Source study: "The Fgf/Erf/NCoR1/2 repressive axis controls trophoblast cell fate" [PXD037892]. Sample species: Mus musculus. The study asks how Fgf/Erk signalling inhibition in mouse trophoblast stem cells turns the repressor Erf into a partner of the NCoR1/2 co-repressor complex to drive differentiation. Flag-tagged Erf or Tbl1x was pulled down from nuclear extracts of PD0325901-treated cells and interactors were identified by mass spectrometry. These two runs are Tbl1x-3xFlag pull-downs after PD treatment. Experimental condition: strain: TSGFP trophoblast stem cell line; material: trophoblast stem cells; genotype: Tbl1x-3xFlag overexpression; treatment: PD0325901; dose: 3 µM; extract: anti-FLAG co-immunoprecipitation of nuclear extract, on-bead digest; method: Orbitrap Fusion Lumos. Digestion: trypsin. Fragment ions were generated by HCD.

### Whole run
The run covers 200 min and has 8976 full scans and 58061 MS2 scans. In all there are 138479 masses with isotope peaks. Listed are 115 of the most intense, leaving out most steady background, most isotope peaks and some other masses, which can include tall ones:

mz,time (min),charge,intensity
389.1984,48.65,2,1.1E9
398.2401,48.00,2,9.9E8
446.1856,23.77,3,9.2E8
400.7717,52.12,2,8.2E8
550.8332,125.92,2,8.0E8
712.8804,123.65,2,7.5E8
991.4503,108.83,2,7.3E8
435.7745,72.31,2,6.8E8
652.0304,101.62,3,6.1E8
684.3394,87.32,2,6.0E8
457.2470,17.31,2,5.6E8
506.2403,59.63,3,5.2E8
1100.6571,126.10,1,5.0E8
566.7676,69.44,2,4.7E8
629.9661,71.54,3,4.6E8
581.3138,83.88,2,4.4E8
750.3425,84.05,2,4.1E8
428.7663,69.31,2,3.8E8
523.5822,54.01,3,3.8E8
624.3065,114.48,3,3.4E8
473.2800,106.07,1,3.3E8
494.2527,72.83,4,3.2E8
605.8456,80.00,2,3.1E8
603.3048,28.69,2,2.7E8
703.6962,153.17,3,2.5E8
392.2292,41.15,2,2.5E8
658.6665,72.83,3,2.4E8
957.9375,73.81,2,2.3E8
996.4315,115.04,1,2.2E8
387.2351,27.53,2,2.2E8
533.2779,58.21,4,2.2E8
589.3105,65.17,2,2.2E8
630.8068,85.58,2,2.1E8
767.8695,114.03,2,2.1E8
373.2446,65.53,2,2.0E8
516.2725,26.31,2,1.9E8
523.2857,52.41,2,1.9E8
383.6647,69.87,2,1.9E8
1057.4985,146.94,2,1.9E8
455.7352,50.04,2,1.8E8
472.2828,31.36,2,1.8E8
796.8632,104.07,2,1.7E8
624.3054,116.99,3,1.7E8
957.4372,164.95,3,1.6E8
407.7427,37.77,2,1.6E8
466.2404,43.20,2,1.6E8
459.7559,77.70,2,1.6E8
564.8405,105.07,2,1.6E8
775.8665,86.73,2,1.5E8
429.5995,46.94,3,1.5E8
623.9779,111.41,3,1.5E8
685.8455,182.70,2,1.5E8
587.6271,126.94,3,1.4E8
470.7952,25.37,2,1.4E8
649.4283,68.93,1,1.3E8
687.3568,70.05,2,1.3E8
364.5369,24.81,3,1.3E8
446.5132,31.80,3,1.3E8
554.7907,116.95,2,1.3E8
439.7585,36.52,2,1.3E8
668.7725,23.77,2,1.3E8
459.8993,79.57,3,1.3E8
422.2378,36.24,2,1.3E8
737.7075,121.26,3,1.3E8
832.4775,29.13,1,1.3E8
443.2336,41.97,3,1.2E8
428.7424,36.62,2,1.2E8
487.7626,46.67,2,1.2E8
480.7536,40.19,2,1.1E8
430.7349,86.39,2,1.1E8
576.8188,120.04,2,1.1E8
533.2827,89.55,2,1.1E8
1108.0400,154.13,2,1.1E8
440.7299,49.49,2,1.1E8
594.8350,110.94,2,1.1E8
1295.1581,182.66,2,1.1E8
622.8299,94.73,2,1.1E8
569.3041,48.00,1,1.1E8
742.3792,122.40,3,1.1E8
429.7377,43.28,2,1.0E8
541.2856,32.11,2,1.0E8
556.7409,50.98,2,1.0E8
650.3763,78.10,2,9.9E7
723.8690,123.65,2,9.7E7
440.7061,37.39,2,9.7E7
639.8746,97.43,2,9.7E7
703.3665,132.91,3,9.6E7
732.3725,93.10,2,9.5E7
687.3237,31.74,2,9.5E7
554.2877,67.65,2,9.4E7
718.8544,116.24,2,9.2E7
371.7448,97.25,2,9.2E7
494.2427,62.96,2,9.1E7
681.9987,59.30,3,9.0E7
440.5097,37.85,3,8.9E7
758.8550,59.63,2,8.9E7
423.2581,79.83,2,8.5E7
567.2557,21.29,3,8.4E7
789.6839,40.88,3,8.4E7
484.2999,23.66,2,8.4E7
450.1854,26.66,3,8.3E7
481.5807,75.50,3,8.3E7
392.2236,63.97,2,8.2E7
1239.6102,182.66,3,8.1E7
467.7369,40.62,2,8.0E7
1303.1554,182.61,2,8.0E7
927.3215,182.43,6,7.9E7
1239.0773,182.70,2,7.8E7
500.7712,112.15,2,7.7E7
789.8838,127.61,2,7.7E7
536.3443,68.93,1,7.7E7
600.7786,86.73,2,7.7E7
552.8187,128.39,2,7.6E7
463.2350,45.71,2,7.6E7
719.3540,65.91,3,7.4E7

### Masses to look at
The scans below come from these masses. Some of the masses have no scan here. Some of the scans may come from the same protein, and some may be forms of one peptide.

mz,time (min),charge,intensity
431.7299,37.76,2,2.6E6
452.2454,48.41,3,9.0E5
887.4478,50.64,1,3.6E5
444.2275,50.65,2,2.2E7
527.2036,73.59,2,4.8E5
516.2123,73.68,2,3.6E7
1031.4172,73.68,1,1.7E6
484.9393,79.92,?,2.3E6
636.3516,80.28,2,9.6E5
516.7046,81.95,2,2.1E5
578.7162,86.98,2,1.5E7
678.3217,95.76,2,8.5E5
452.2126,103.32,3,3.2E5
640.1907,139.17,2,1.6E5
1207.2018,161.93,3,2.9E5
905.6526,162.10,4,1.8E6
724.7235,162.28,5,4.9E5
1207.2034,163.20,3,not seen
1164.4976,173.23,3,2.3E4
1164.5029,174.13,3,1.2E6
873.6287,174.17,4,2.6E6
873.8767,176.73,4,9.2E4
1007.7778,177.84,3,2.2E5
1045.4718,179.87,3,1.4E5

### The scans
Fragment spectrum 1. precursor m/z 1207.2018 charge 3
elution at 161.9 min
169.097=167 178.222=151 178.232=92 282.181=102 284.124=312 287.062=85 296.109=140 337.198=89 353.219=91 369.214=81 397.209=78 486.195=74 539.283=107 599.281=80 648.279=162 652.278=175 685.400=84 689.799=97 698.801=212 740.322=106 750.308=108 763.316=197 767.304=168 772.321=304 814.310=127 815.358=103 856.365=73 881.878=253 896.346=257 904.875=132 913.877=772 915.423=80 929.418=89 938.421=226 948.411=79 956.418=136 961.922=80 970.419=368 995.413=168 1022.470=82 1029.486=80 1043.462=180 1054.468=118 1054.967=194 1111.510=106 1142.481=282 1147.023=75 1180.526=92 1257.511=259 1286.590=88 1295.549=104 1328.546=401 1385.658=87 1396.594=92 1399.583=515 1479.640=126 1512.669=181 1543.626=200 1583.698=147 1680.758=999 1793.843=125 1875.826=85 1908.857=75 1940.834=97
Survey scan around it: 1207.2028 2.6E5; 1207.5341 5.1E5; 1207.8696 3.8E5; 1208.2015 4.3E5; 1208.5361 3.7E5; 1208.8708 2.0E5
Likeliest peptide: KAHC(+45.99)LSEVEHDTM(+15.99)PADLPAIAADFVEDQEVC(+45.99)K, very strong
Fragment ions: 296.109 y2, 652.278 y5, 767.304 y6, 896.346 y7, 995.413 y8, 1142.481 y9, 1257.511 y10, 1328.546 y11, 1399.583 y12, 1512.669 y13, 1583.698 y14, 1680.758 y15, 1793.843 y16, 1908.857 y17, 337.198 b3, 486.195 b4, 599.281 b5, 815.358 b7, 1043.462 b9, 1180.526 b10, 1295.549 b11, 648.279 b11^2, 1396.594 b12, 698.801 b12^2, 1543.626 b13, 772.321 b13^2, 856.365 b15^2, 913.877 b16^2, 970.419 b17^2, 1054.468 b19^2, 689.799 b12-18^2, 1479.640 b13-64, 763.316 b13-18^2, 904.875 b16-18^2, 1875.826 b17-64, 169.097 int. PA, 282.181 int. LPA, 284.124 int. PAD, 287.062 int. HC(+45.99), 353.219 int. PAIA, 397.209 int. PADL, 539.283 int. PAIAAD, 1054.967 b19^2 13C

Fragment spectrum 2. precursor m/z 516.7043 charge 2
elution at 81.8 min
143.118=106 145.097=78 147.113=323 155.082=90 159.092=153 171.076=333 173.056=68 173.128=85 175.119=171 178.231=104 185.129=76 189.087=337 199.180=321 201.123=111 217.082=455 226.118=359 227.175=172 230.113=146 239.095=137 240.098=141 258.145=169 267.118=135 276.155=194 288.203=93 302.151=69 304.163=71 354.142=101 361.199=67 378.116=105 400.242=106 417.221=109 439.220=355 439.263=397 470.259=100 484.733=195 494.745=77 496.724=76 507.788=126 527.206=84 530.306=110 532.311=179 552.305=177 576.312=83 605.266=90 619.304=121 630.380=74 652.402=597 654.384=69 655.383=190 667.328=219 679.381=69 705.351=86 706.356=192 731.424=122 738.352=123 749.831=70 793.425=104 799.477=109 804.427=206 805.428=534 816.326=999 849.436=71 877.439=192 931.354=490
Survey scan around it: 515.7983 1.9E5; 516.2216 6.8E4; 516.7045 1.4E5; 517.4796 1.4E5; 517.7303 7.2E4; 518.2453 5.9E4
Likeliest peptide: TN(+0.98)C(+45.99)DLYEK, very strong
Fragment ions: 147.113 y1, 276.155 y2, 439.220 y3, 552.305 y4, 667.328 y5, 816.326 y6, 931.354 y7, 217.082 b2, 258.145 y2-18, 189.087 a2, 378.116 int. C(+45.99)DL

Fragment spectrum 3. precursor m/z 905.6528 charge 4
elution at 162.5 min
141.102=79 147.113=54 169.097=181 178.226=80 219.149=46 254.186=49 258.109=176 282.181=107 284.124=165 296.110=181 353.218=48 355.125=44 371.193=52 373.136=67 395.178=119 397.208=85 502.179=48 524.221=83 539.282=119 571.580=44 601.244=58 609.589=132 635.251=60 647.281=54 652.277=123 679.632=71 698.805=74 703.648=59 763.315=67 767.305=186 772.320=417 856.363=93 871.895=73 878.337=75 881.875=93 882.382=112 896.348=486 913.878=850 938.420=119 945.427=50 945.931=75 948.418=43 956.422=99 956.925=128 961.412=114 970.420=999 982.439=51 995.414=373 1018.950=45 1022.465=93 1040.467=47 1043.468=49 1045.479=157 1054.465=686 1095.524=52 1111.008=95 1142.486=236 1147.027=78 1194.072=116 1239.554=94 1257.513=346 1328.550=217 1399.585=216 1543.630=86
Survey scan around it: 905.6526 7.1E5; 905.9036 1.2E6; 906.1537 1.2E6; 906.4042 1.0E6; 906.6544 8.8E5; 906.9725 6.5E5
The same neutral mass as scan 1, at another charge. Shared peaks include scan 1's y5, y6, y7, y8, y9, y10, y11 and y12.
Likeliest peptide: KAHC(+45.99)LSEVEHDTM(+15.99)PADLPAIAADFVEDQEVC(+45.99)K, very strong
Fragment ions: 147.113 y1, 296.110 y2, 395.178 y3, 524.221 y4, 652.277 y5, 767.305 y6, 896.348 y7, 995.414 y8, 1142.486 y9, 1257.513 y10, 1328.550 y11, 1399.585 y12, 1045.479 y28^3, 1043.468 b9, 698.805 b12^2, 1543.630 b13, 772.320 b13^2, 856.363 b15^2, 913.878 b16^2, 609.589 b16^3, 970.420 b17^2, 647.281 b17^3, 1018.950 b18^2, 679.632 b18^3, 1054.465 b19^2, 1111.008 b20^2, 1239.554 b23^2, 635.251 y5-17, 878.337 y7-18, 945.931 y17-18^2, 763.315 b13-18^2, 961.412 b17-18^2, 141.102 int. PA-28, 169.097 int. PA, 258.109 int. QE, 282.181 int. LPA, 284.124 int. PAD, 353.218 int. PAIA, 355.125 int. EDQ-18, 371.193 int. IAAD, 373.136 int. EDQ, 397.208 int. PADL, 502.179 int. EDQE, 539.282 int. PAIAAD

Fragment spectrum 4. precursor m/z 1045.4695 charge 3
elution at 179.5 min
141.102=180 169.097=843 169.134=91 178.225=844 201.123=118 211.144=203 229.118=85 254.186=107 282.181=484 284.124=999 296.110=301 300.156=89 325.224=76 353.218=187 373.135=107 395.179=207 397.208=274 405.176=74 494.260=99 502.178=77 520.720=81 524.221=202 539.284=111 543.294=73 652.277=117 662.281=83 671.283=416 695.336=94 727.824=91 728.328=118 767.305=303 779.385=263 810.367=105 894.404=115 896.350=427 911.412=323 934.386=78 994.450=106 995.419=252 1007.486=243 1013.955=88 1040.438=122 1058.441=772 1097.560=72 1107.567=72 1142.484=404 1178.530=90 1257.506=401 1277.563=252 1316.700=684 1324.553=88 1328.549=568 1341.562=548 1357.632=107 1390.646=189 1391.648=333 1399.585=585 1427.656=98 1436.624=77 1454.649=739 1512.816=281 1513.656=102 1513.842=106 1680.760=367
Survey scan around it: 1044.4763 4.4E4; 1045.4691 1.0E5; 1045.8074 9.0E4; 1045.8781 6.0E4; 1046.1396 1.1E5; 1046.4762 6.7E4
Compared with scan 3, the neutral mass is about 485.20 Da lighter. Recurring here: that scan's y5, y6, y7, y8, y9, y10, y11 and y12. Shifted by that mass, divided by the ion's charge: that scan's b13 to 1058.441 (b9 here), b16^2 to 671.283 (b12^2 here), b17^2 to 727.824 (b13^2 here).
Likeliest peptide: LSEVEHDTM(+15.99)PADLPAIAADFVEDQEVC(+45.99)K, very strong
Fragment ions: 296.110 y2, 395.179 y3, 524.221 y4, 652.277 y5, 767.305 y6, 896.350 y7, 995.419 y8, 1142.484 y9, 1257.506 y10, 1328.549 y11, 1399.585 y12, 1680.760 y15, 201.123 b2, 695.336 b6, 810.367 b7, 911.412 b8, 1058.441 b9, 1341.562 b12, 671.283 b12^2, 1454.649 b13, 727.824 b13^2, 994.450 b9-64, 1040.438 b9-18, 520.720 b9-18^2, 1277.563 b12-64, 662.281 b12-18^2, 1390.646 b13-64, 1436.624 b13-18, 141.102 int. PA-28, 169.097 int. PA, 211.144 int. LP, 229.118 int. EV, 282.181 int. LPA, 284.124 int. PAD, 300.156 int. ADL, 353.218 int. PAIA, 373.135 int. EDQ, 397.208 int. PADL, 405.176 int. AADF, 494.260 int. PADLP, 502.178 int. EDQE, 539.284 int. PAIAAD, 728.328 b13^2 13C

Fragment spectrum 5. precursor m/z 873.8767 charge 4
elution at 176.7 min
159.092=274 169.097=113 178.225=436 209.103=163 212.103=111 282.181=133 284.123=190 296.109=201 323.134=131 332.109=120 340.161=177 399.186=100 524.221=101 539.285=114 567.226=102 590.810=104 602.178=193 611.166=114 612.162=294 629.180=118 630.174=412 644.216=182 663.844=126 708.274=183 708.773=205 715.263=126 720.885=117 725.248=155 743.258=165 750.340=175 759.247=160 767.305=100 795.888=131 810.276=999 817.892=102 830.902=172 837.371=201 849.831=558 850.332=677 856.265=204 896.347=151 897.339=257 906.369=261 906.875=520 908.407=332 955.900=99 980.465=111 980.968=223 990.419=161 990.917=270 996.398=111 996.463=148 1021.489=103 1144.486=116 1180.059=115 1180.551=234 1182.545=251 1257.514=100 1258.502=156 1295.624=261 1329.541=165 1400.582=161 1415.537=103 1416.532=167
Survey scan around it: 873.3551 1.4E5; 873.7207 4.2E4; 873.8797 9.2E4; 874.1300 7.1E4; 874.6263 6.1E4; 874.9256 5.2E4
Likeliest peptide: AHC(+45.99)LSEVEHDTM(+15.99)PADLPAIAADFVEDQ(+0.98)EVC(+45.99)K, very weak / AHC(+45.99)LSEVEHDTM(+15.99)PADLPAIAADFVEDQEVC(+45.99)K at M+1, very weak
A deamidated peptide is hard to tell from a heavier isotope of the unmodified one.
Fragment ions (top candidate): 296.109 y2, 524.221 y4, 897.339 y7, 996.398 y8, 1258.502 y10, 1329.541 y11, 1400.582 y12, 209.103 b2, 1415.537 b12, 708.274 b12^2, 849.831 b15^2, 906.369 b16^2, 990.419 b18^2, 708.773 b12^2 13C, 850.332 b15^2 13C, 906.875 b16^2 13C, 990.917 b18^2 13C, 1416.532 b12 13C

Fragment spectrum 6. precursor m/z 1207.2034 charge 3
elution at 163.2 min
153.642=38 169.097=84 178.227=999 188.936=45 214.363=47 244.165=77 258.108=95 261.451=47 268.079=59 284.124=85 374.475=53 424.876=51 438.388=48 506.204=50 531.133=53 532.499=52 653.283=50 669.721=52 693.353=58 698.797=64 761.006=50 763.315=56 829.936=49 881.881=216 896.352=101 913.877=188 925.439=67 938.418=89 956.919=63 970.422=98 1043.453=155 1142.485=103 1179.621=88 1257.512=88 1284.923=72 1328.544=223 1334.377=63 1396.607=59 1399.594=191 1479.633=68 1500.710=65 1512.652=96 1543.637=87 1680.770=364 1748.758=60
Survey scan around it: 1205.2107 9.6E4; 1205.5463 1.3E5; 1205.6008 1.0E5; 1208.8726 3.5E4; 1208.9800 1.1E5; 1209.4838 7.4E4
Same precursor as scan 1. Shared peaks include scan 1's b17^2, y7, y9, y10, y11, y12, y13 and y15.
Likeliest peptide: KAHC(+45.99)LSEVEHDTM(+15.99)PADLPAIAADFVEDQEVC(+45.99)K, strong
Fragment ions: 896.352 y7, 1142.485 y9, 1257.512 y10, 1328.544 y11, 1399.594 y12, 1512.652 y13, 1680.770 y15, 1043.453 b9, 1396.607 b12, 698.797 b12^2, 1543.637 b13, 913.877 b16^2, 970.422 b17^2, 506.204 y4-18, 1479.633 b13-64, 763.315 b13-18^2, 258.108 int. AAD, 284.124 int. PAD

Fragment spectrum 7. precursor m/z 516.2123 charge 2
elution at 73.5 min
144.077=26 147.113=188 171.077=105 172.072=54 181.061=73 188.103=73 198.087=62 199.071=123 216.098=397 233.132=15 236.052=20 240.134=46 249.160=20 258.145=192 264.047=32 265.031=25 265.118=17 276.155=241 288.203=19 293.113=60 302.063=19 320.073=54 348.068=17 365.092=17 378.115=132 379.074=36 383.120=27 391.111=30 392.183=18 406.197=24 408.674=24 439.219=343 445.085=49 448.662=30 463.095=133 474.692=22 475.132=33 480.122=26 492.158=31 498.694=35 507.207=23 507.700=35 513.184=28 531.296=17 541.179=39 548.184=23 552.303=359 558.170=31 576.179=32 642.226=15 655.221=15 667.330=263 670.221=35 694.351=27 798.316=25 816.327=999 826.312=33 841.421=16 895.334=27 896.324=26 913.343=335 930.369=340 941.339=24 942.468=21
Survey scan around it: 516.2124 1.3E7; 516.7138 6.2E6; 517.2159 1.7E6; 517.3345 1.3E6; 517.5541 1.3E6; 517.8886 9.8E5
Against scan 2, the neutral mass is about 0.98 Da lighter. Recurring here: that scan's y1, y2, y3, y4, y5 and y6. Shifted by that mass: that scan's b2 to 216.098, y7 to 930.369.
Likeliest peptide: TNC(+45.99)DLYEK, very strong
Fragment ions: 147.113 y1, 276.155 y2, 439.219 y3, 552.303 y4, 667.330 y5, 816.327 y6, 930.369 y7, 216.098 b2, 365.092 b3, 480.122 b4, 258.145 y2-18, 798.316 y6-18, 913.343 y7-17, 198.087 b2-18, 199.071 b2-17, 348.068 b3-17, 463.095 b4-17, 576.179 b5-17, 188.103 a2, 507.207 precursor-18^2, 507.700 precursor-17^2, 236.052 int. NC(+45.99)-28, 264.047 int. NC(+45.99), 265.031 int. C(+45.99)D, 265.118 int. YE-28, 293.113 int. YE, 378.115 int. C(+45.99)DL, 379.074 int. NC(+45.99)D, 392.183 int. DLY, 406.197 int. LYE, 492.158 int. NC(+45.99)DL, 541.179 int. C(+45.99)DLY

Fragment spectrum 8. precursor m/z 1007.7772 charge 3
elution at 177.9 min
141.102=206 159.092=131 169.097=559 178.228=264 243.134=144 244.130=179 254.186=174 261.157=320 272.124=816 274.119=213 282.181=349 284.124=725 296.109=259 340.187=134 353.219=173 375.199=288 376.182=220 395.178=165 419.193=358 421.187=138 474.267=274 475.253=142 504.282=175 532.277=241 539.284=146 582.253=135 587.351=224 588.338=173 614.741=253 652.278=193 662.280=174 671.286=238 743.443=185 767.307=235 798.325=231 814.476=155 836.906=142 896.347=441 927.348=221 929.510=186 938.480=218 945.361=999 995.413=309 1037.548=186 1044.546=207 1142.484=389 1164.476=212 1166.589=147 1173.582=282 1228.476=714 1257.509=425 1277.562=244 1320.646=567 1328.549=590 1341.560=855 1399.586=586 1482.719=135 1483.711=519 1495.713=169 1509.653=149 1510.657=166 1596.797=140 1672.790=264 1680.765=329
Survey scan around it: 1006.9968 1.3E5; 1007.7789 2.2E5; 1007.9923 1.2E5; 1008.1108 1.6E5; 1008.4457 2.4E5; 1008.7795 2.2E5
Relative to scan 4, this peptide measures about 113.08 Da lighter. The peaks in common include scan 4's y6, y7, y8, y9, y10, y11, y12 and y15. Shifted by that mass, divided by the ion's charge: scan 4's b6 to 582.253 (b5 here), b8 to 798.325 (b7 here), b9 to 945.361 (b8 here), b12 to 1228.476 (b11 here), b12^2 to 614.741 (b11^2 here).
Likeliest peptide: SEVEHDTM(+15.99)PADLPAIAADFVEDQEVC(+45.99)K, very strong
Fragment ions: 296.109 y2, 395.178 y3, 652.278 y5, 767.307 y6, 896.347 y7, 995.413 y8, 1142.484 y9, 1257.509 y10, 1328.549 y11, 1399.586 y12, 1680.765 y15, 582.253 b5, 798.325 b7, 945.361 b8, 1228.476 b11, 614.741 b11^2, 1341.560 b12, 671.286 b12^2, 1509.653 b14, 927.348 b8-18, 1164.476 b11-64, 1277.562 b12-64, 662.280 b12-18^2, 141.102 int. PA-28, 169.097 int. PA, 282.181 int. LPA, 284.124 int. PAD, 353.219 int. PAIA, 539.284 int. PAIAAD, 1510.657 b14 13C

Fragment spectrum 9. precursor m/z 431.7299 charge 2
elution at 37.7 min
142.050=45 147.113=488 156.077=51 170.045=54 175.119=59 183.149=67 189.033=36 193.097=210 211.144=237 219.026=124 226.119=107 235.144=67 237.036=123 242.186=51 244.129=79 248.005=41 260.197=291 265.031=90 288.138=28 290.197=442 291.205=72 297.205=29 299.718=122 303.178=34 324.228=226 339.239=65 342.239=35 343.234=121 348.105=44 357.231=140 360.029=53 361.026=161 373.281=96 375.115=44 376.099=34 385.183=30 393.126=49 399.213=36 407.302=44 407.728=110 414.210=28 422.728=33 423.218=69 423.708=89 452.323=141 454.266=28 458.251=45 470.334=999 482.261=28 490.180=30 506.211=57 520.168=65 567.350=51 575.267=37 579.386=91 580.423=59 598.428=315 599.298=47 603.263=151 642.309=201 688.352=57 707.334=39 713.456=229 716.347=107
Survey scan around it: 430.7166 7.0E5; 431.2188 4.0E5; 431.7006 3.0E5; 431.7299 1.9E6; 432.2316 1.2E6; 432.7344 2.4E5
Likeliest peptide: C(+45.99)DKPLLK, very strong
Fragment ions: 147.113 y1, 260.197 y2, 373.281 y3, 470.334 y4, 598.428 y5, 299.718 y5^2, 713.456 y6, 357.231 y6^2, 265.031 b2, 393.126 b3, 490.180 b4, 603.263 b5, 716.347 b6, 242.186 y2-18, 452.323 y4-18, 291.205 y5-17^2, 375.115 b3-18, 376.099 b3-17, 237.036 a2, 575.267 a5, 688.352 a6, 422.728 precursor-18^2, 423.218 precursor-17^2, 183.149 int. PL-28, 211.144 int. PL, 244.129 int. DK, 324.228 int. PLL, 339.239 int. KPL, 454.266 int. DKPL

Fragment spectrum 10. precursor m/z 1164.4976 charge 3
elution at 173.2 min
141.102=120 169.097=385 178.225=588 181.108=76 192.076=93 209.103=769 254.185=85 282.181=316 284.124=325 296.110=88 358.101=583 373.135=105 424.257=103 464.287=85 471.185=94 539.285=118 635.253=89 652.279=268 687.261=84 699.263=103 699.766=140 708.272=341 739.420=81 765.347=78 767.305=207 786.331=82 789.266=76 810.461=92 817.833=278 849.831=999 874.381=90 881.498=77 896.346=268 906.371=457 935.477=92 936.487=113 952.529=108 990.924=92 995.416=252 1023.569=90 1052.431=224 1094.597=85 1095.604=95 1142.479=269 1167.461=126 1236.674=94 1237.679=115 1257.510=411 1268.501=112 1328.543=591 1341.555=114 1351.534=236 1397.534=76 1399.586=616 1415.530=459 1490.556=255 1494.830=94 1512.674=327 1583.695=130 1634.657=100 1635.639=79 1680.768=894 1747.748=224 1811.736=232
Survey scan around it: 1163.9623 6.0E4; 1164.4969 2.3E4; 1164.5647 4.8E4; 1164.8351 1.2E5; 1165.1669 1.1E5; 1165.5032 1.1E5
Compared with scan 3, the neutral mass is about 128.11 Da lighter. The peaks in common include that scan's y5, y6, y7, y8, y9, y10, y11 and y12. Moved by the same mass, divided by the ion's charge: that scan's b13 to 1415.530 (b12 here), b13^2 to 708.272 (b12^2 here), b16^2 to 849.831 (b15^2 here), b17^2 to 906.371 (b16^2 here).
Likeliest peptide: AHC(+45.99)LSEVEHDTM(+15.99)PADLPAIAADFVEDQEVC(+45.99)K, very strong
Fragment ions: 296.110 y2, 652.279 y5, 767.305 y6, 896.346 y7, 995.416 y8, 1142.479 y9, 1257.510 y10, 1328.543 y11, 1399.586 y12, 1512.674 y13, 1583.695 y14, 1680.768 y15, 209.103 b2, 358.101 b3, 471.185 b4, 687.261 b6, 786.331 b7, 1052.431 b9, 1167.461 b10, 1268.501 b11, 1415.530 b12, 708.272 b12^2, 849.831 b15^2, 1811.736 b16, 906.371 b16^2, 635.253 y5-17, 1351.534 b12-64, 1397.534 b12-18, 699.263 b12-18^2, 1634.657 b15-64, 1747.748 b16-64, 181.108 a2, 141.102 int. PA-28, 169.097 int. PA, 282.181 int. LPA, 284.124 int. PAD, 373.135 int. EDQ, 424.257 int. PAIAA, 539.285 int. PAIAAD, 699.766 b12-18^2 13C

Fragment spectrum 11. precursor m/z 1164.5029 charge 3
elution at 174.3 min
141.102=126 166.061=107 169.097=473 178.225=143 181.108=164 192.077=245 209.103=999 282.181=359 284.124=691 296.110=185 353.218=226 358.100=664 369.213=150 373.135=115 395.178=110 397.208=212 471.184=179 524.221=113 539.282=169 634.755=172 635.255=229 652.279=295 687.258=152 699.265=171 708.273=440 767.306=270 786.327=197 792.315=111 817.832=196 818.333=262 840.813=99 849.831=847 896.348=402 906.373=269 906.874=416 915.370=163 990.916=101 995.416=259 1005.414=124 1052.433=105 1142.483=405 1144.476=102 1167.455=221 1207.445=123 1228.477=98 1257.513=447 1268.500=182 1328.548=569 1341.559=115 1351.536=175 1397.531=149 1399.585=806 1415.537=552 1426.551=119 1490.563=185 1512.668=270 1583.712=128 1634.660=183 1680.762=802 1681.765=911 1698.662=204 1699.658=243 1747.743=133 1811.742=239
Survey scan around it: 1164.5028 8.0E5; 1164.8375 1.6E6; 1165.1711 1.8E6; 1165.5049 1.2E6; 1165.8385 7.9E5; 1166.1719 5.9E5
Same precursor as scan 10. The peaks in common include scan 10's y8, y9, y10, y11, y12, y13, y14 and y15.
Likeliest peptide: AHC(+45.99)LSEVEHDTM(+15.99)PADLPAIAADFVEDQEVC(+45.99)K, very strong
Fragment ions: 296.110 y2, 395.178 y3, 524.221 y4, 652.279 y5, 767.306 y6, 896.348 y7, 995.416 y8, 1142.483 y9, 1257.513 y10, 1328.548 y11, 1399.585 y12, 1512.668 y13, 1583.712 y14, 1680.762 y15, 209.103 b2, 358.100 b3, 471.184 b4, 687.258 b6, 786.327 b7, 915.370 b8, 1052.433 b9, 1167.455 b10, 1268.500 b11, 634.755 b11^2, 1415.537 b12, 708.273 b12^2, 792.315 b14^2, 1698.662 b15, 849.831 b15^2, 1811.742 b16, 906.373 b16^2, 635.255 y5-17, 1351.536 b12-64, 1397.531 b12-18, 699.265 b12-18^2, 1634.660 b15-64, 1747.743 b16-64, 181.108 a2, 141.102 int. PA-28, 169.097 int. PA, 282.181 int. LPA, 284.124 int. PAD, 353.218 int. PAIA, 373.135 int. EDQ, 397.208 int. PADL, 539.282 int. PAIAAD, 906.874 b16^2 13C, 1681.765 y15 13C, 1699.658 b15 13C

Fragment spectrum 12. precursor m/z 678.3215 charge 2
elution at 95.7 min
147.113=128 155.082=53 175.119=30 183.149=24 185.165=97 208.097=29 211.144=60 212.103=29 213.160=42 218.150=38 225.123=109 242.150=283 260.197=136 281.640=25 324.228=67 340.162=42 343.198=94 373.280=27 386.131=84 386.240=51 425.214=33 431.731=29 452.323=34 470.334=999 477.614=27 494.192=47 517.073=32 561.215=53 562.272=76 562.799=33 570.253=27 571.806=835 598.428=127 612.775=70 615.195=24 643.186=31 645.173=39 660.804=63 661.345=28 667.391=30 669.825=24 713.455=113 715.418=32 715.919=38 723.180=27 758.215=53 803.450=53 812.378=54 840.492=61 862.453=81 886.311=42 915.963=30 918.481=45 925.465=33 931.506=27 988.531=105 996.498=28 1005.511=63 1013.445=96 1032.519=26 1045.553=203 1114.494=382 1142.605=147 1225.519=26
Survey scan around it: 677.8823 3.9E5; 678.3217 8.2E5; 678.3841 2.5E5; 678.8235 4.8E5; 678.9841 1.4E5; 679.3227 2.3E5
Against scan 9, this peptide measures about 493.18 Da heavier. Recurring here: that scan's y1, y2, y3, y4, y5 and y6. Shifted by that mass: that scan's b2 to 758.215 (b6 here), b3 to 886.311 (b7 here).
Likeliest peptide: LQTC(+47.98)C(+45.99)DKPLLK, strong
Fragment ions: 147.113 y1, 260.197 y2, 373.280 y3, 470.334 y4, 598.428 y5, 713.455 y6, 862.453 y7, 431.731 y7^2, 1013.445 y8, 1114.494 y9, 242.150 b2, 343.198 b3, 494.192 b4, 643.186 b5, 758.215 b6, 886.311 b7, 452.323 y4-18, 1225.519 y10-17, 612.775 y10-18^2, 225.123 b2-17, 615.195 a5, 183.149 int. PL-28, 211.144 int. PL, 324.228 int. PLL, 517.073 int. TC(+47.98)C(+45.99)D

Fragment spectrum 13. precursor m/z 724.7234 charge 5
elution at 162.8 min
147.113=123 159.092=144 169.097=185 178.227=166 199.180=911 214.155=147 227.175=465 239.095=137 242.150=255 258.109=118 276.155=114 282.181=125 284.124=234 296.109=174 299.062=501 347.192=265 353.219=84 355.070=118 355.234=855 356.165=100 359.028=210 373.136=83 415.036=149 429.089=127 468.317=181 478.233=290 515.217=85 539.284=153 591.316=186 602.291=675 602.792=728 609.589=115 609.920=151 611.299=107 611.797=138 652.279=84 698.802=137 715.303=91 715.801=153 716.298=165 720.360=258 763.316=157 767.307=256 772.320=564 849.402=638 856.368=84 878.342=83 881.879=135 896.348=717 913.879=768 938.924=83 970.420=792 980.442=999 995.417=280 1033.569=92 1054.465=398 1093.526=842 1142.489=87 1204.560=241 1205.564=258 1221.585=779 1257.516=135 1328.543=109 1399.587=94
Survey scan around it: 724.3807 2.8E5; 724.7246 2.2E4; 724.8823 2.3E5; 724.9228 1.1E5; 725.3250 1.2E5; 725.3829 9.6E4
Same neutral mass as scan 3, in a different charge state and at about the same time. The peaks in common include scan 3's y5, y6, y7, y8, y9, y10, y11 and y12.
Likeliest peptide: KAHC(+45.99)LSEVEHDTM(+15.99)PADLPAIAADFVEDQEVC(+45.99)K, very strong
Fragment ions: 147.113 y1, 296.109 y2, 652.279 y5, 767.307 y6, 896.348 y7, 995.417 y8, 1142.489 y9, 1257.516 y10, 1328.543 y11, 1399.587 y12, 698.802 b12^2, 772.320 b13^2, 515.217 b13^3, 856.368 b15^2, 913.879 b16^2, 609.589 b16^3, 970.420 b17^2, 1054.465 b19^2, 878.342 y7-18, 763.316 b13-18^2, 258.109 int. AAD, 282.181 int. LPA, 284.124 int. PAD, 353.219 int. PAIA, 373.136 int. EDQ, 539.284 int. PAIAAD, 609.920 b16^3 13C
Likely co-fragmented peptide: LIQLMEEIMAEK, 2+, precursor 724.38. Ions: 227.175 b2, 276.155 y2, 347.192 y3, 355.234 b3, 468.317 b4, 478.233 y4, 591.316 y5, 720.360 y6, 849.402 y7, 980.442 y8, 1093.526 y9, 1221.585 y10

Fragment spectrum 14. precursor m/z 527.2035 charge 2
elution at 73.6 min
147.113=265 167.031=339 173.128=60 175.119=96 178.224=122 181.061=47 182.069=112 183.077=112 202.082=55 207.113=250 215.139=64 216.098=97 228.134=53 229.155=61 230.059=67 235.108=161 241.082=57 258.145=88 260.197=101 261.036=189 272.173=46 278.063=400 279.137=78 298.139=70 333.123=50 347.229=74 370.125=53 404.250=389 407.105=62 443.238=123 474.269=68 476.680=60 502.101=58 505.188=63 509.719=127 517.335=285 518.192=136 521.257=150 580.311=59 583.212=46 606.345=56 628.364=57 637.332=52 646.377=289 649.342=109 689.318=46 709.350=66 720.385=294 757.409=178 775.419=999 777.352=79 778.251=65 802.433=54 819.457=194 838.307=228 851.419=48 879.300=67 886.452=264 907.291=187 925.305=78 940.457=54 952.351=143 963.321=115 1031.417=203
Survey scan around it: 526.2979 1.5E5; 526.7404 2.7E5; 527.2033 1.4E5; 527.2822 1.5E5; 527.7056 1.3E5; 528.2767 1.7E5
Relative to scan 7, this peptide measures about 21.98 Da heavier. Shared peaks include scan 7's b2 and y1. Moved by the same mass: scan 7's b4 to 502.101, y5 to 689.318, y6 to 838.307, y7 to 952.351.
Likeliest peptide: TNC(+45.99)DLYEK with a sodium ion in place of a proton (+21.982 Da); the site is not settled, strong
Fragment ions: 147.113 y1, 689.318 y5, 838.307 y6, 952.351 y7, 476.680 y7^2, 216.098 b2, 502.101 b4, 778.251 b6, 907.291 b7, 258.145 y2-18, 879.300 a7

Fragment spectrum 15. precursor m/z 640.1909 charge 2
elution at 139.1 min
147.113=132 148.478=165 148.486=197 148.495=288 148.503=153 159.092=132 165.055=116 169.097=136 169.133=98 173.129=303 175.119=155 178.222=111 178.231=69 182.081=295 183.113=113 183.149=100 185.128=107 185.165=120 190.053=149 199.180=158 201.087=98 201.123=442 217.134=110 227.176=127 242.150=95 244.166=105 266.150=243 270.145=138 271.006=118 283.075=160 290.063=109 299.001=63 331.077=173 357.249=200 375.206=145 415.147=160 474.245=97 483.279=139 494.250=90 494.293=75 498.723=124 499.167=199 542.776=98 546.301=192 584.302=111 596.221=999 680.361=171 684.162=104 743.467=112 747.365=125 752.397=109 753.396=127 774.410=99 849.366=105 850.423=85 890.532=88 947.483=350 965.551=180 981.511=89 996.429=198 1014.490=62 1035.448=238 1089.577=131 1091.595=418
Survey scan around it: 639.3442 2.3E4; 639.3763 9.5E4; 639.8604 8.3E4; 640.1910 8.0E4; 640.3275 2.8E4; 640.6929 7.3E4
Likeliest peptide: C(+45.99)C(+45.99)AEANPPAC(+45.99)Y, very strong
Fragment ions: 182.081 y1, 331.077 y2, 499.167 y4, 596.221 y5, 299.001 b2, 684.162 b6, 271.006 a2

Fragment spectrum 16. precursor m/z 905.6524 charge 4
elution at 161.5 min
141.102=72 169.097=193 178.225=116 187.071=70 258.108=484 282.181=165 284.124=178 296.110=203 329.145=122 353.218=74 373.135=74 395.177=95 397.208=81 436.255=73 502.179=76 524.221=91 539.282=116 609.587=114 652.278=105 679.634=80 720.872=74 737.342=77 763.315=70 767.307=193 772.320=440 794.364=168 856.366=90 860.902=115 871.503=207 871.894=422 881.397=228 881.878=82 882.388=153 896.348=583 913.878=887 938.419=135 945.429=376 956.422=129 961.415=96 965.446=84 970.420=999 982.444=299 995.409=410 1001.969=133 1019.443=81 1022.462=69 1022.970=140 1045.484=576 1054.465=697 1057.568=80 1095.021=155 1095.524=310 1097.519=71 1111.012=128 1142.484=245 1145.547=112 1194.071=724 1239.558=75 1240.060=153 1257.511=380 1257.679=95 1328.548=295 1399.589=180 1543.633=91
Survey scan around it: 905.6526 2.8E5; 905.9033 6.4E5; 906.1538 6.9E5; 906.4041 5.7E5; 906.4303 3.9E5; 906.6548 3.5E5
The same neutral mass as scan 13, in a different charge state. Shared peaks include scan 13's y5, y6, y7, y8, y9, y10, y11 and y12.
Likeliest peptide: KAHC(+45.99)LSEVEHDTM(+15.99)PADLPAIAADFVEDQEVC(+45.99)K, very strong
Fragment ions: 296.110 y2, 395.177 y3, 524.221 y4, 652.278 y5, 767.307 y6, 896.348 y7, 995.409 y8, 1142.484 y9, 1257.511 y10, 1328.548 y11, 1399.589 y12, 1543.633 b13, 772.320 b13^2, 856.366 b15^2, 913.878 b16^2, 609.587 b16^3, 970.420 b17^2, 679.634 b18^3, 1054.465 b19^2, 1111.012 b20^2, 1239.558 b23^2, 763.315 b13-18^2, 961.415 b17-18^2, 141.102 int. PA-28, 169.097 int. PA, 187.071 int. AD, 258.108 int. QE, 282.181 int. LPA, 284.124 int. PAD, 353.218 int. PAIA, 373.135 int. EDQ, 397.208 int. PADL, 502.179 int. EDQE, 539.282 int. PAIAAD, 1240.060 b23^2 13C

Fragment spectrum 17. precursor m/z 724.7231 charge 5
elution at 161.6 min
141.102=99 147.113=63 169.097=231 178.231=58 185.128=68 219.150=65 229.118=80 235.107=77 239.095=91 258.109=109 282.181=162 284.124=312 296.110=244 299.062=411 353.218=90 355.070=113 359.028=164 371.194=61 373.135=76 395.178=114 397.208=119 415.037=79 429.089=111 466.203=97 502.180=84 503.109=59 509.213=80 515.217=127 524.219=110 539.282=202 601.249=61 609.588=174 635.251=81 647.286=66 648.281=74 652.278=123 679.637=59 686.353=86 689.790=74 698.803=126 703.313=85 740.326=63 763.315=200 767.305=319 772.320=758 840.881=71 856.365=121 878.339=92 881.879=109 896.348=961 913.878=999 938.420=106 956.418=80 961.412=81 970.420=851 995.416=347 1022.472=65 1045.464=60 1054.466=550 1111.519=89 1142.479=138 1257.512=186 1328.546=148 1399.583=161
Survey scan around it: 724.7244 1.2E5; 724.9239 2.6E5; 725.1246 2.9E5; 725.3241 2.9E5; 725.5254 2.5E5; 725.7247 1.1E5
Same neutral mass as scan 16, in a different charge state and at about the same time. Shared peaks include scan 16's y5, y6, y7, y8, y9, y10, y11 and y12.
Likeliest peptide: KAHC(+45.99)LSEVEHDTM(+15.99)PADLPAIAADFVEDQEVC(+45.99)K, very strong
Fragment ions: 147.113 y1, 296.110 y2, 395.178 y3, 524.219 y4, 652.278 y5, 767.305 y6, 896.348 y7, 995.416 y8, 1142.479 y9, 1257.512 y10, 1328.546 y11, 1399.583 y12, 840.881 y15^2, 1045.464 y28^3, 648.281 b11^2, 698.803 b12^2, 466.203 b12^3, 772.320 b13^2, 515.217 b13^3, 856.365 b15^2, 913.878 b16^2, 609.588 b16^3, 970.420 b17^2, 647.286 b17^3, 679.637 b18^3, 1054.466 b19^2, 703.313 b19^3, 635.251 y5-17, 878.339 y7-18, 689.790 b12-18^2, 763.315 b13-18^2, 961.412 b17-18^2, 141.102 int. PA-28, 169.097 int. PA, 185.128 int. AI, 229.118 int. EV, 258.109 int. QE, 282.181 int. LPA, 284.124 int. PAD, 353.218 int. PAIA, 371.194 int. IAAD, 373.135 int. EDQ, 397.208 int. PADL, 502.180 int. EDQE, 539.282 int. PAIAAD

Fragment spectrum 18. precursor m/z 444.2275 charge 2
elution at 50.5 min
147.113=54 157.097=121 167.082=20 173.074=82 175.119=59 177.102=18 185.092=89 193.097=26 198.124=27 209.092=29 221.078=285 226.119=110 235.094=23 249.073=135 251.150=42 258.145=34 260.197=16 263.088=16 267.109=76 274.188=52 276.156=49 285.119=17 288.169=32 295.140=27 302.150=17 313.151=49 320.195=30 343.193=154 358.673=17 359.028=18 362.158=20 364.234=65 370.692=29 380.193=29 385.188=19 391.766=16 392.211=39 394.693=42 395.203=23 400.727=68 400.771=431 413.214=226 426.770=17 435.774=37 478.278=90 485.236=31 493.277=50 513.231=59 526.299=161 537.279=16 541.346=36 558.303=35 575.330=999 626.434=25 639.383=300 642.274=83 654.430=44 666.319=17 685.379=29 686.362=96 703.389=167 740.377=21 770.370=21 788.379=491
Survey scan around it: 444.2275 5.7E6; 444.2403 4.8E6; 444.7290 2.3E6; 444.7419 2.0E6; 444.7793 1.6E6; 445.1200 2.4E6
Likeliest peptide: VC(+45.99)LLHEK, very strong
Fragment ions: 147.113 y1, 276.156 y2, 413.214 y3, 526.299 y4, 639.383 y5, 320.195 y5^2, 788.379 y6, 394.693 y6^2, 249.073 b2, 362.158 b3, 258.145 y2-18, 395.203 y3-18, 770.370 y6-18, 221.078 a2, 364.234 int. LLH, 380.193 int. LHE, 493.277 int. LLHE, 513.231 int. C(+45.99)LLH
Likely co-fragmented peptide: SPQPGFVR, 2+, precursor 444.24. Ions: 175.119 y1, 185.092 b2, 274.188 y2, 313.151 b3, 478.278 y4, 575.330 y5, 703.389 y6

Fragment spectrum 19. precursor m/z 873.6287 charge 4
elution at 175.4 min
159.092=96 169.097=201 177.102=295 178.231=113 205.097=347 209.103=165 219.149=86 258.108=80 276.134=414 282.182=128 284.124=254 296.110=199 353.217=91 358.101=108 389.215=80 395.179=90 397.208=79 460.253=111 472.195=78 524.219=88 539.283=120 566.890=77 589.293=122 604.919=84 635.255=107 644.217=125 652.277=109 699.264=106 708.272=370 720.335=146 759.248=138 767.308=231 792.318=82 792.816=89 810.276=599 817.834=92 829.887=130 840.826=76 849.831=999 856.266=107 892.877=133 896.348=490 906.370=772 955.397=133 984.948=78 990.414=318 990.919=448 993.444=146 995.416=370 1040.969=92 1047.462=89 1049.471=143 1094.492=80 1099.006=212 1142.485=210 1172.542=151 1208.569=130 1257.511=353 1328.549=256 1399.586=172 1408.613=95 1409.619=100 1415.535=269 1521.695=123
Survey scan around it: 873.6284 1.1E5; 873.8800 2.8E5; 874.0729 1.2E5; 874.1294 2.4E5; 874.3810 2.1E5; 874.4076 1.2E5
Same neutral mass as scan 11, at another charge. Recurring here: scan 11's y5, y6, y7, y8, y9, y10, y11 and y12.
Likeliest peptide: AHC(+45.99)LSEVEHDTM(+15.99)PADLPAIAADFVEDQEVC(+45.99)K, very strong
Fragment ions: 296.110 y2, 395.179 y3, 524.219 y4, 652.277 y5, 767.308 y6, 896.348 y7, 995.416 y8, 1142.485 y9, 1257.511 y10, 1328.549 y11, 1399.586 y12, 209.103 b2, 358.101 b3, 1415.535 b12, 708.272 b12^2, 792.318 b14^2, 849.831 b15^2, 566.890 b15^3, 906.370 b16^2, 990.414 b18^2, 635.255 y5-17, 699.264 b12-18^2, 840.826 b15-18^2, 169.097 int. PA, 258.108 int. QE, 282.182 int. LPA, 284.124 int. PAD, 353.217 int. PAIA, 397.208 int. PADL, 539.283 int. PAIAAD, 792.816 b14^2 13C, 990.919 b18^2 13C

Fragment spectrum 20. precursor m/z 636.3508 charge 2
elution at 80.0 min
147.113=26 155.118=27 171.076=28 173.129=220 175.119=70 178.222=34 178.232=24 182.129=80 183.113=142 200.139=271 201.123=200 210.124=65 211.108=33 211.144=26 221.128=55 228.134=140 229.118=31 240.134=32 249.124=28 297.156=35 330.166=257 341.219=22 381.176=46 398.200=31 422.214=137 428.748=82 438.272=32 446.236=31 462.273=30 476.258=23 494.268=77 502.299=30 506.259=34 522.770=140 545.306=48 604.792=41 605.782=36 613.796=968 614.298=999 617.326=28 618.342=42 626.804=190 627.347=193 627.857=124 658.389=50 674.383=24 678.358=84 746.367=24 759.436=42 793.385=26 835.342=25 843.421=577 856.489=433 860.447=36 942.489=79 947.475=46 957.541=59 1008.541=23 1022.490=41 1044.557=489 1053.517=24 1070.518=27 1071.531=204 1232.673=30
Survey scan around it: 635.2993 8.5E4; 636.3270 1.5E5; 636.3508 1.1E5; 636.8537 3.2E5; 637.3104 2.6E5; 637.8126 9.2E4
Likeliest peptide: QVSTPTLVEAAR, very strong
Fragment ions: 175.119 y1, 446.236 y4, 545.306 y5, 658.389 y6, 759.436 y7, 856.489 y8, 428.748 y8^2, 957.541 y9, 228.134 b2, 210.124 b2-18, 211.108 b2-17, 297.156 b3-18, 398.200 b4-18, 1008.541 b10-18, 200.139 a2, 627.347 precursor-18^2

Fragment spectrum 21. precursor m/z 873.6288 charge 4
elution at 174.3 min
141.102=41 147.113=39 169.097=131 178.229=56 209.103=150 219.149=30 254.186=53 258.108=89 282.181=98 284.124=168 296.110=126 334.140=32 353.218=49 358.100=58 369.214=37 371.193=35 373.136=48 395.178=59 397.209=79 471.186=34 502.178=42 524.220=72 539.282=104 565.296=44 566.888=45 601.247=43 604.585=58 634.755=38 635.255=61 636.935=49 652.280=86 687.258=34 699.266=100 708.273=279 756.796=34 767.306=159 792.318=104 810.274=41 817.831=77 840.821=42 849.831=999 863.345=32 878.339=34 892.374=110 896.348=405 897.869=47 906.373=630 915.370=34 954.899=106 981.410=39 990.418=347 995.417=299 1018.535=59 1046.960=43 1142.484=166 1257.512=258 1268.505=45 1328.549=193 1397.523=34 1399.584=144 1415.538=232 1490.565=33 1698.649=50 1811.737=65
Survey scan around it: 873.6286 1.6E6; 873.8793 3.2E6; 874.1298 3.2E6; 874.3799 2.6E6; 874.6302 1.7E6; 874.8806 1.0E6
The same precursor as scan 19. The peaks in common include that scan's y5, y6, y7, y8, y9, y10, y11 and y12.
Likeliest peptide: AHC(+45.99)LSEVEHDTM(+15.99)PADLPAIAADFVEDQEVC(+45.99)K, very strong
Fragment ions: 147.113 y1, 296.110 y2, 395.178 y3, 524.220 y4, 652.280 y5, 767.306 y6, 896.348 y7, 995.417 y8, 1142.484 y9, 1257.512 y10, 1328.549 y11, 1399.584 y12, 209.103 b2, 358.100 b3, 471.186 b4, 687.258 b6, 915.370 b8, 1268.505 b11, 634.755 b11^2, 1415.538 b12, 708.273 b12^2, 756.796 b13^2, 792.318 b14^2, 1698.649 b15, 849.831 b15^2, 566.888 b15^3, 1811.737 b16, 906.373 b16^2, 604.585 b16^3, 954.899 b17^2, 636.935 b17^3, 990.418 b18^2, 1046.960 b19^2, 635.255 y5-17, 878.339 y7-18, 1397.523 b12-18, 699.266 b12-18^2, 840.821 b15-18^2, 981.410 b18-18^2, 141.102 int. PA-28, 169.097 int. PA, 258.108 int. QE, 282.181 int. LPA, 284.124 int. PAD, 334.140 int. ADF, 353.218 int. PAIA, 371.193 int. IAAD, 373.136 int. EDQ, 397.209 int. PADL, 502.178 int. EDQE, 539.282 int. PAIAAD, 565.296 int. PADLPA

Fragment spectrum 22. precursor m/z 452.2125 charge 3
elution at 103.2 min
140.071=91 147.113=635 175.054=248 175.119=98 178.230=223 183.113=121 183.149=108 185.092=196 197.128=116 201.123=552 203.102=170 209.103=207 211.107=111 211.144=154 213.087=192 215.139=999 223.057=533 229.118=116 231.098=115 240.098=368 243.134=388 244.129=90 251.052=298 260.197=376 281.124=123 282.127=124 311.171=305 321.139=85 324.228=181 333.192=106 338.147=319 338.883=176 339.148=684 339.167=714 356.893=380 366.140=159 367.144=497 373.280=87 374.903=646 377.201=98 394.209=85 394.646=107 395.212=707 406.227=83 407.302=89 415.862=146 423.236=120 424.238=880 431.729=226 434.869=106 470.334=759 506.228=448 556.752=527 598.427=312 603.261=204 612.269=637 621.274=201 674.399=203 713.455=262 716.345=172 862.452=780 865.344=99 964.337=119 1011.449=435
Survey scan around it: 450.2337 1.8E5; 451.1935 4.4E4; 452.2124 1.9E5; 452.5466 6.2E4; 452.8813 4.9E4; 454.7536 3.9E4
Relative to scan 12, the neutral mass is about 1.01 Da lighter. The peaks in common include scan 12's y1, y2, y3, y4, y5, y6, y7 and y7^2.
Likeliest peptide: LQ(+0.98)TC(+45.99)C(+45.99)DKPLLK, very strong
Fragment ions: 147.113 y1, 260.197 y2, 373.280 y3, 470.334 y4, 598.427 y5, 713.455 y6, 862.452 y7, 431.729 y7^2, 1011.449 y8, 506.228 y8^2, 556.752 y9^2, 621.274 y10^2, 243.134 b2, 612.269 y10-18^2, 964.337 b8-18, 215.139 a2, 324.228 int. PLL

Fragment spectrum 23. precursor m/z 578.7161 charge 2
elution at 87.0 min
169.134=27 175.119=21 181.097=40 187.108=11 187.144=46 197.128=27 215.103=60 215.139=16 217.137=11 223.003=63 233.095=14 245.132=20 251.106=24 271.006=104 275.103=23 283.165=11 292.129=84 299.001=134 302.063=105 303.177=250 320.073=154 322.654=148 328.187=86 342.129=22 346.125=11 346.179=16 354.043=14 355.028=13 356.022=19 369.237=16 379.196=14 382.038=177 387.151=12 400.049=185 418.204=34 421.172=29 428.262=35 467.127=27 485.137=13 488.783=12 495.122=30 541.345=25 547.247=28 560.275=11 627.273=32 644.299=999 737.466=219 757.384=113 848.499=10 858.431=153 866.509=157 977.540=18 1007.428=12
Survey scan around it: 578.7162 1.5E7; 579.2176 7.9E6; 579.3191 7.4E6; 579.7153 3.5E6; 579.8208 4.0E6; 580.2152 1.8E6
Likeliest peptide: C(+45.99)C(+45.99)TLPEDQR, very strong
Fragment ions: 175.119 y1, 303.177 y2, 418.204 y3, 547.247 y4, 644.299 y5, 322.654 y5^2, 757.384 y6, 379.196 y6^2, 858.431 y7, 1007.428 y8, 299.001 b2, 400.049 b3, 627.273 y5-17, 382.038 b3-18, 495.122 b4-18, 271.006 a2, 187.144 int. TL-28, 197.128 int. TL-18, 215.139 int. TL, 342.129 int. PED

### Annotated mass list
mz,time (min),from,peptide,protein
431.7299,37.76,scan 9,C(+45.99)DKPLLK,Alb
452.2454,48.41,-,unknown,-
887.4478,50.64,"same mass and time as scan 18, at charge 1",VC(+45.99)LLHEK,Alb
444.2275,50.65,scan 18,VC(+45.99)LLHEK,Alb
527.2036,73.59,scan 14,TNC(+45.99)DLYEK with a sodium ion in place of a proton (+21.982 Da); the site is not settled,Alb
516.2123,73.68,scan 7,TNC(+45.99)DLYEK,Alb
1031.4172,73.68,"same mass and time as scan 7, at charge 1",TNC(+45.99)DLYEK,Alb
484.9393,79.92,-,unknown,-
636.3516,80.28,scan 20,QVSTPTLVEAAR,Alb
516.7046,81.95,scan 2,TN(+0.98)C(+45.99)DLYEK,Alb
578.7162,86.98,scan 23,C(+45.99)C(+45.99)TLPEDQR,Alb
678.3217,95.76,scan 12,LQTC(+47.98)C(+45.99)DKPLLK,Alb
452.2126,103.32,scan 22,LQ(+0.98)TC(+45.99)C(+45.99)DKPLLK,Alb
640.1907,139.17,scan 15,C(+45.99)C(+45.99)AEANPPAC(+45.99)Y,Alb
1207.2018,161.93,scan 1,KAHC(+45.99)LSEVEHDTM(+15.99)PADLPAIAADFVEDQEVC(+45.99)K,Alb
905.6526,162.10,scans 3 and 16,KAHC(+45.99)LSEVEHDTM(+15.99)PADLPAIAADFVEDQEVC(+45.99)K,Alb
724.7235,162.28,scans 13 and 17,KAHC(+45.99)LSEVEHDTM(+15.99)PADLPAIAADFVEDQEVC(+45.99)K,Alb
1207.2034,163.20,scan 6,KAHC(+45.99)LSEVEHDTM(+15.99)PADLPAIAADFVEDQEVC(+45.99)K,Alb
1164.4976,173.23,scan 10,AHC(+45.99)LSEVEHDTM(+15.99)PADLPAIAADFVEDQEVC(+45.99)K,Alb
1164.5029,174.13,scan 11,AHC(+45.99)LSEVEHDTM(+15.99)PADLPAIAADFVEDQEVC(+45.99)K,Alb
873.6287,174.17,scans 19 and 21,AHC(+45.99)LSEVEHDTM(+15.99)PADLPAIAADFVEDQEVC(+45.99)K,Alb
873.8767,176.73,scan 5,AHC(+45.99)LSEVEHDTM(+15.99)PADLPAIAADFVEDQ(+0.98)EVC(+45.99)K (only a guess),"Alb, if the peptide is right"
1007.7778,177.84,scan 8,SEVEHDTM(+15.99)PADLPAIAADFVEDQEVC(+45.99)K,Alb
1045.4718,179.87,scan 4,LSEVEHDTM(+15.99)PADLPAIAADFVEDQEVC(+45.99)K,Alb

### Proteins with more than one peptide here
- Scans 1, 2, 3, 4, 6, 7, 8, 9, 10, 11, 12, 13, 14, 15, 16, 17, 18, 19, 20, 21, 22 and 23: 11 peptides of Albumin (Alb, P07724). These scans cover residues 299-341, 384-394, 414-421, 441-452, 461-469 and 484-490 of its 608 residues. Scan 5 may belong here too.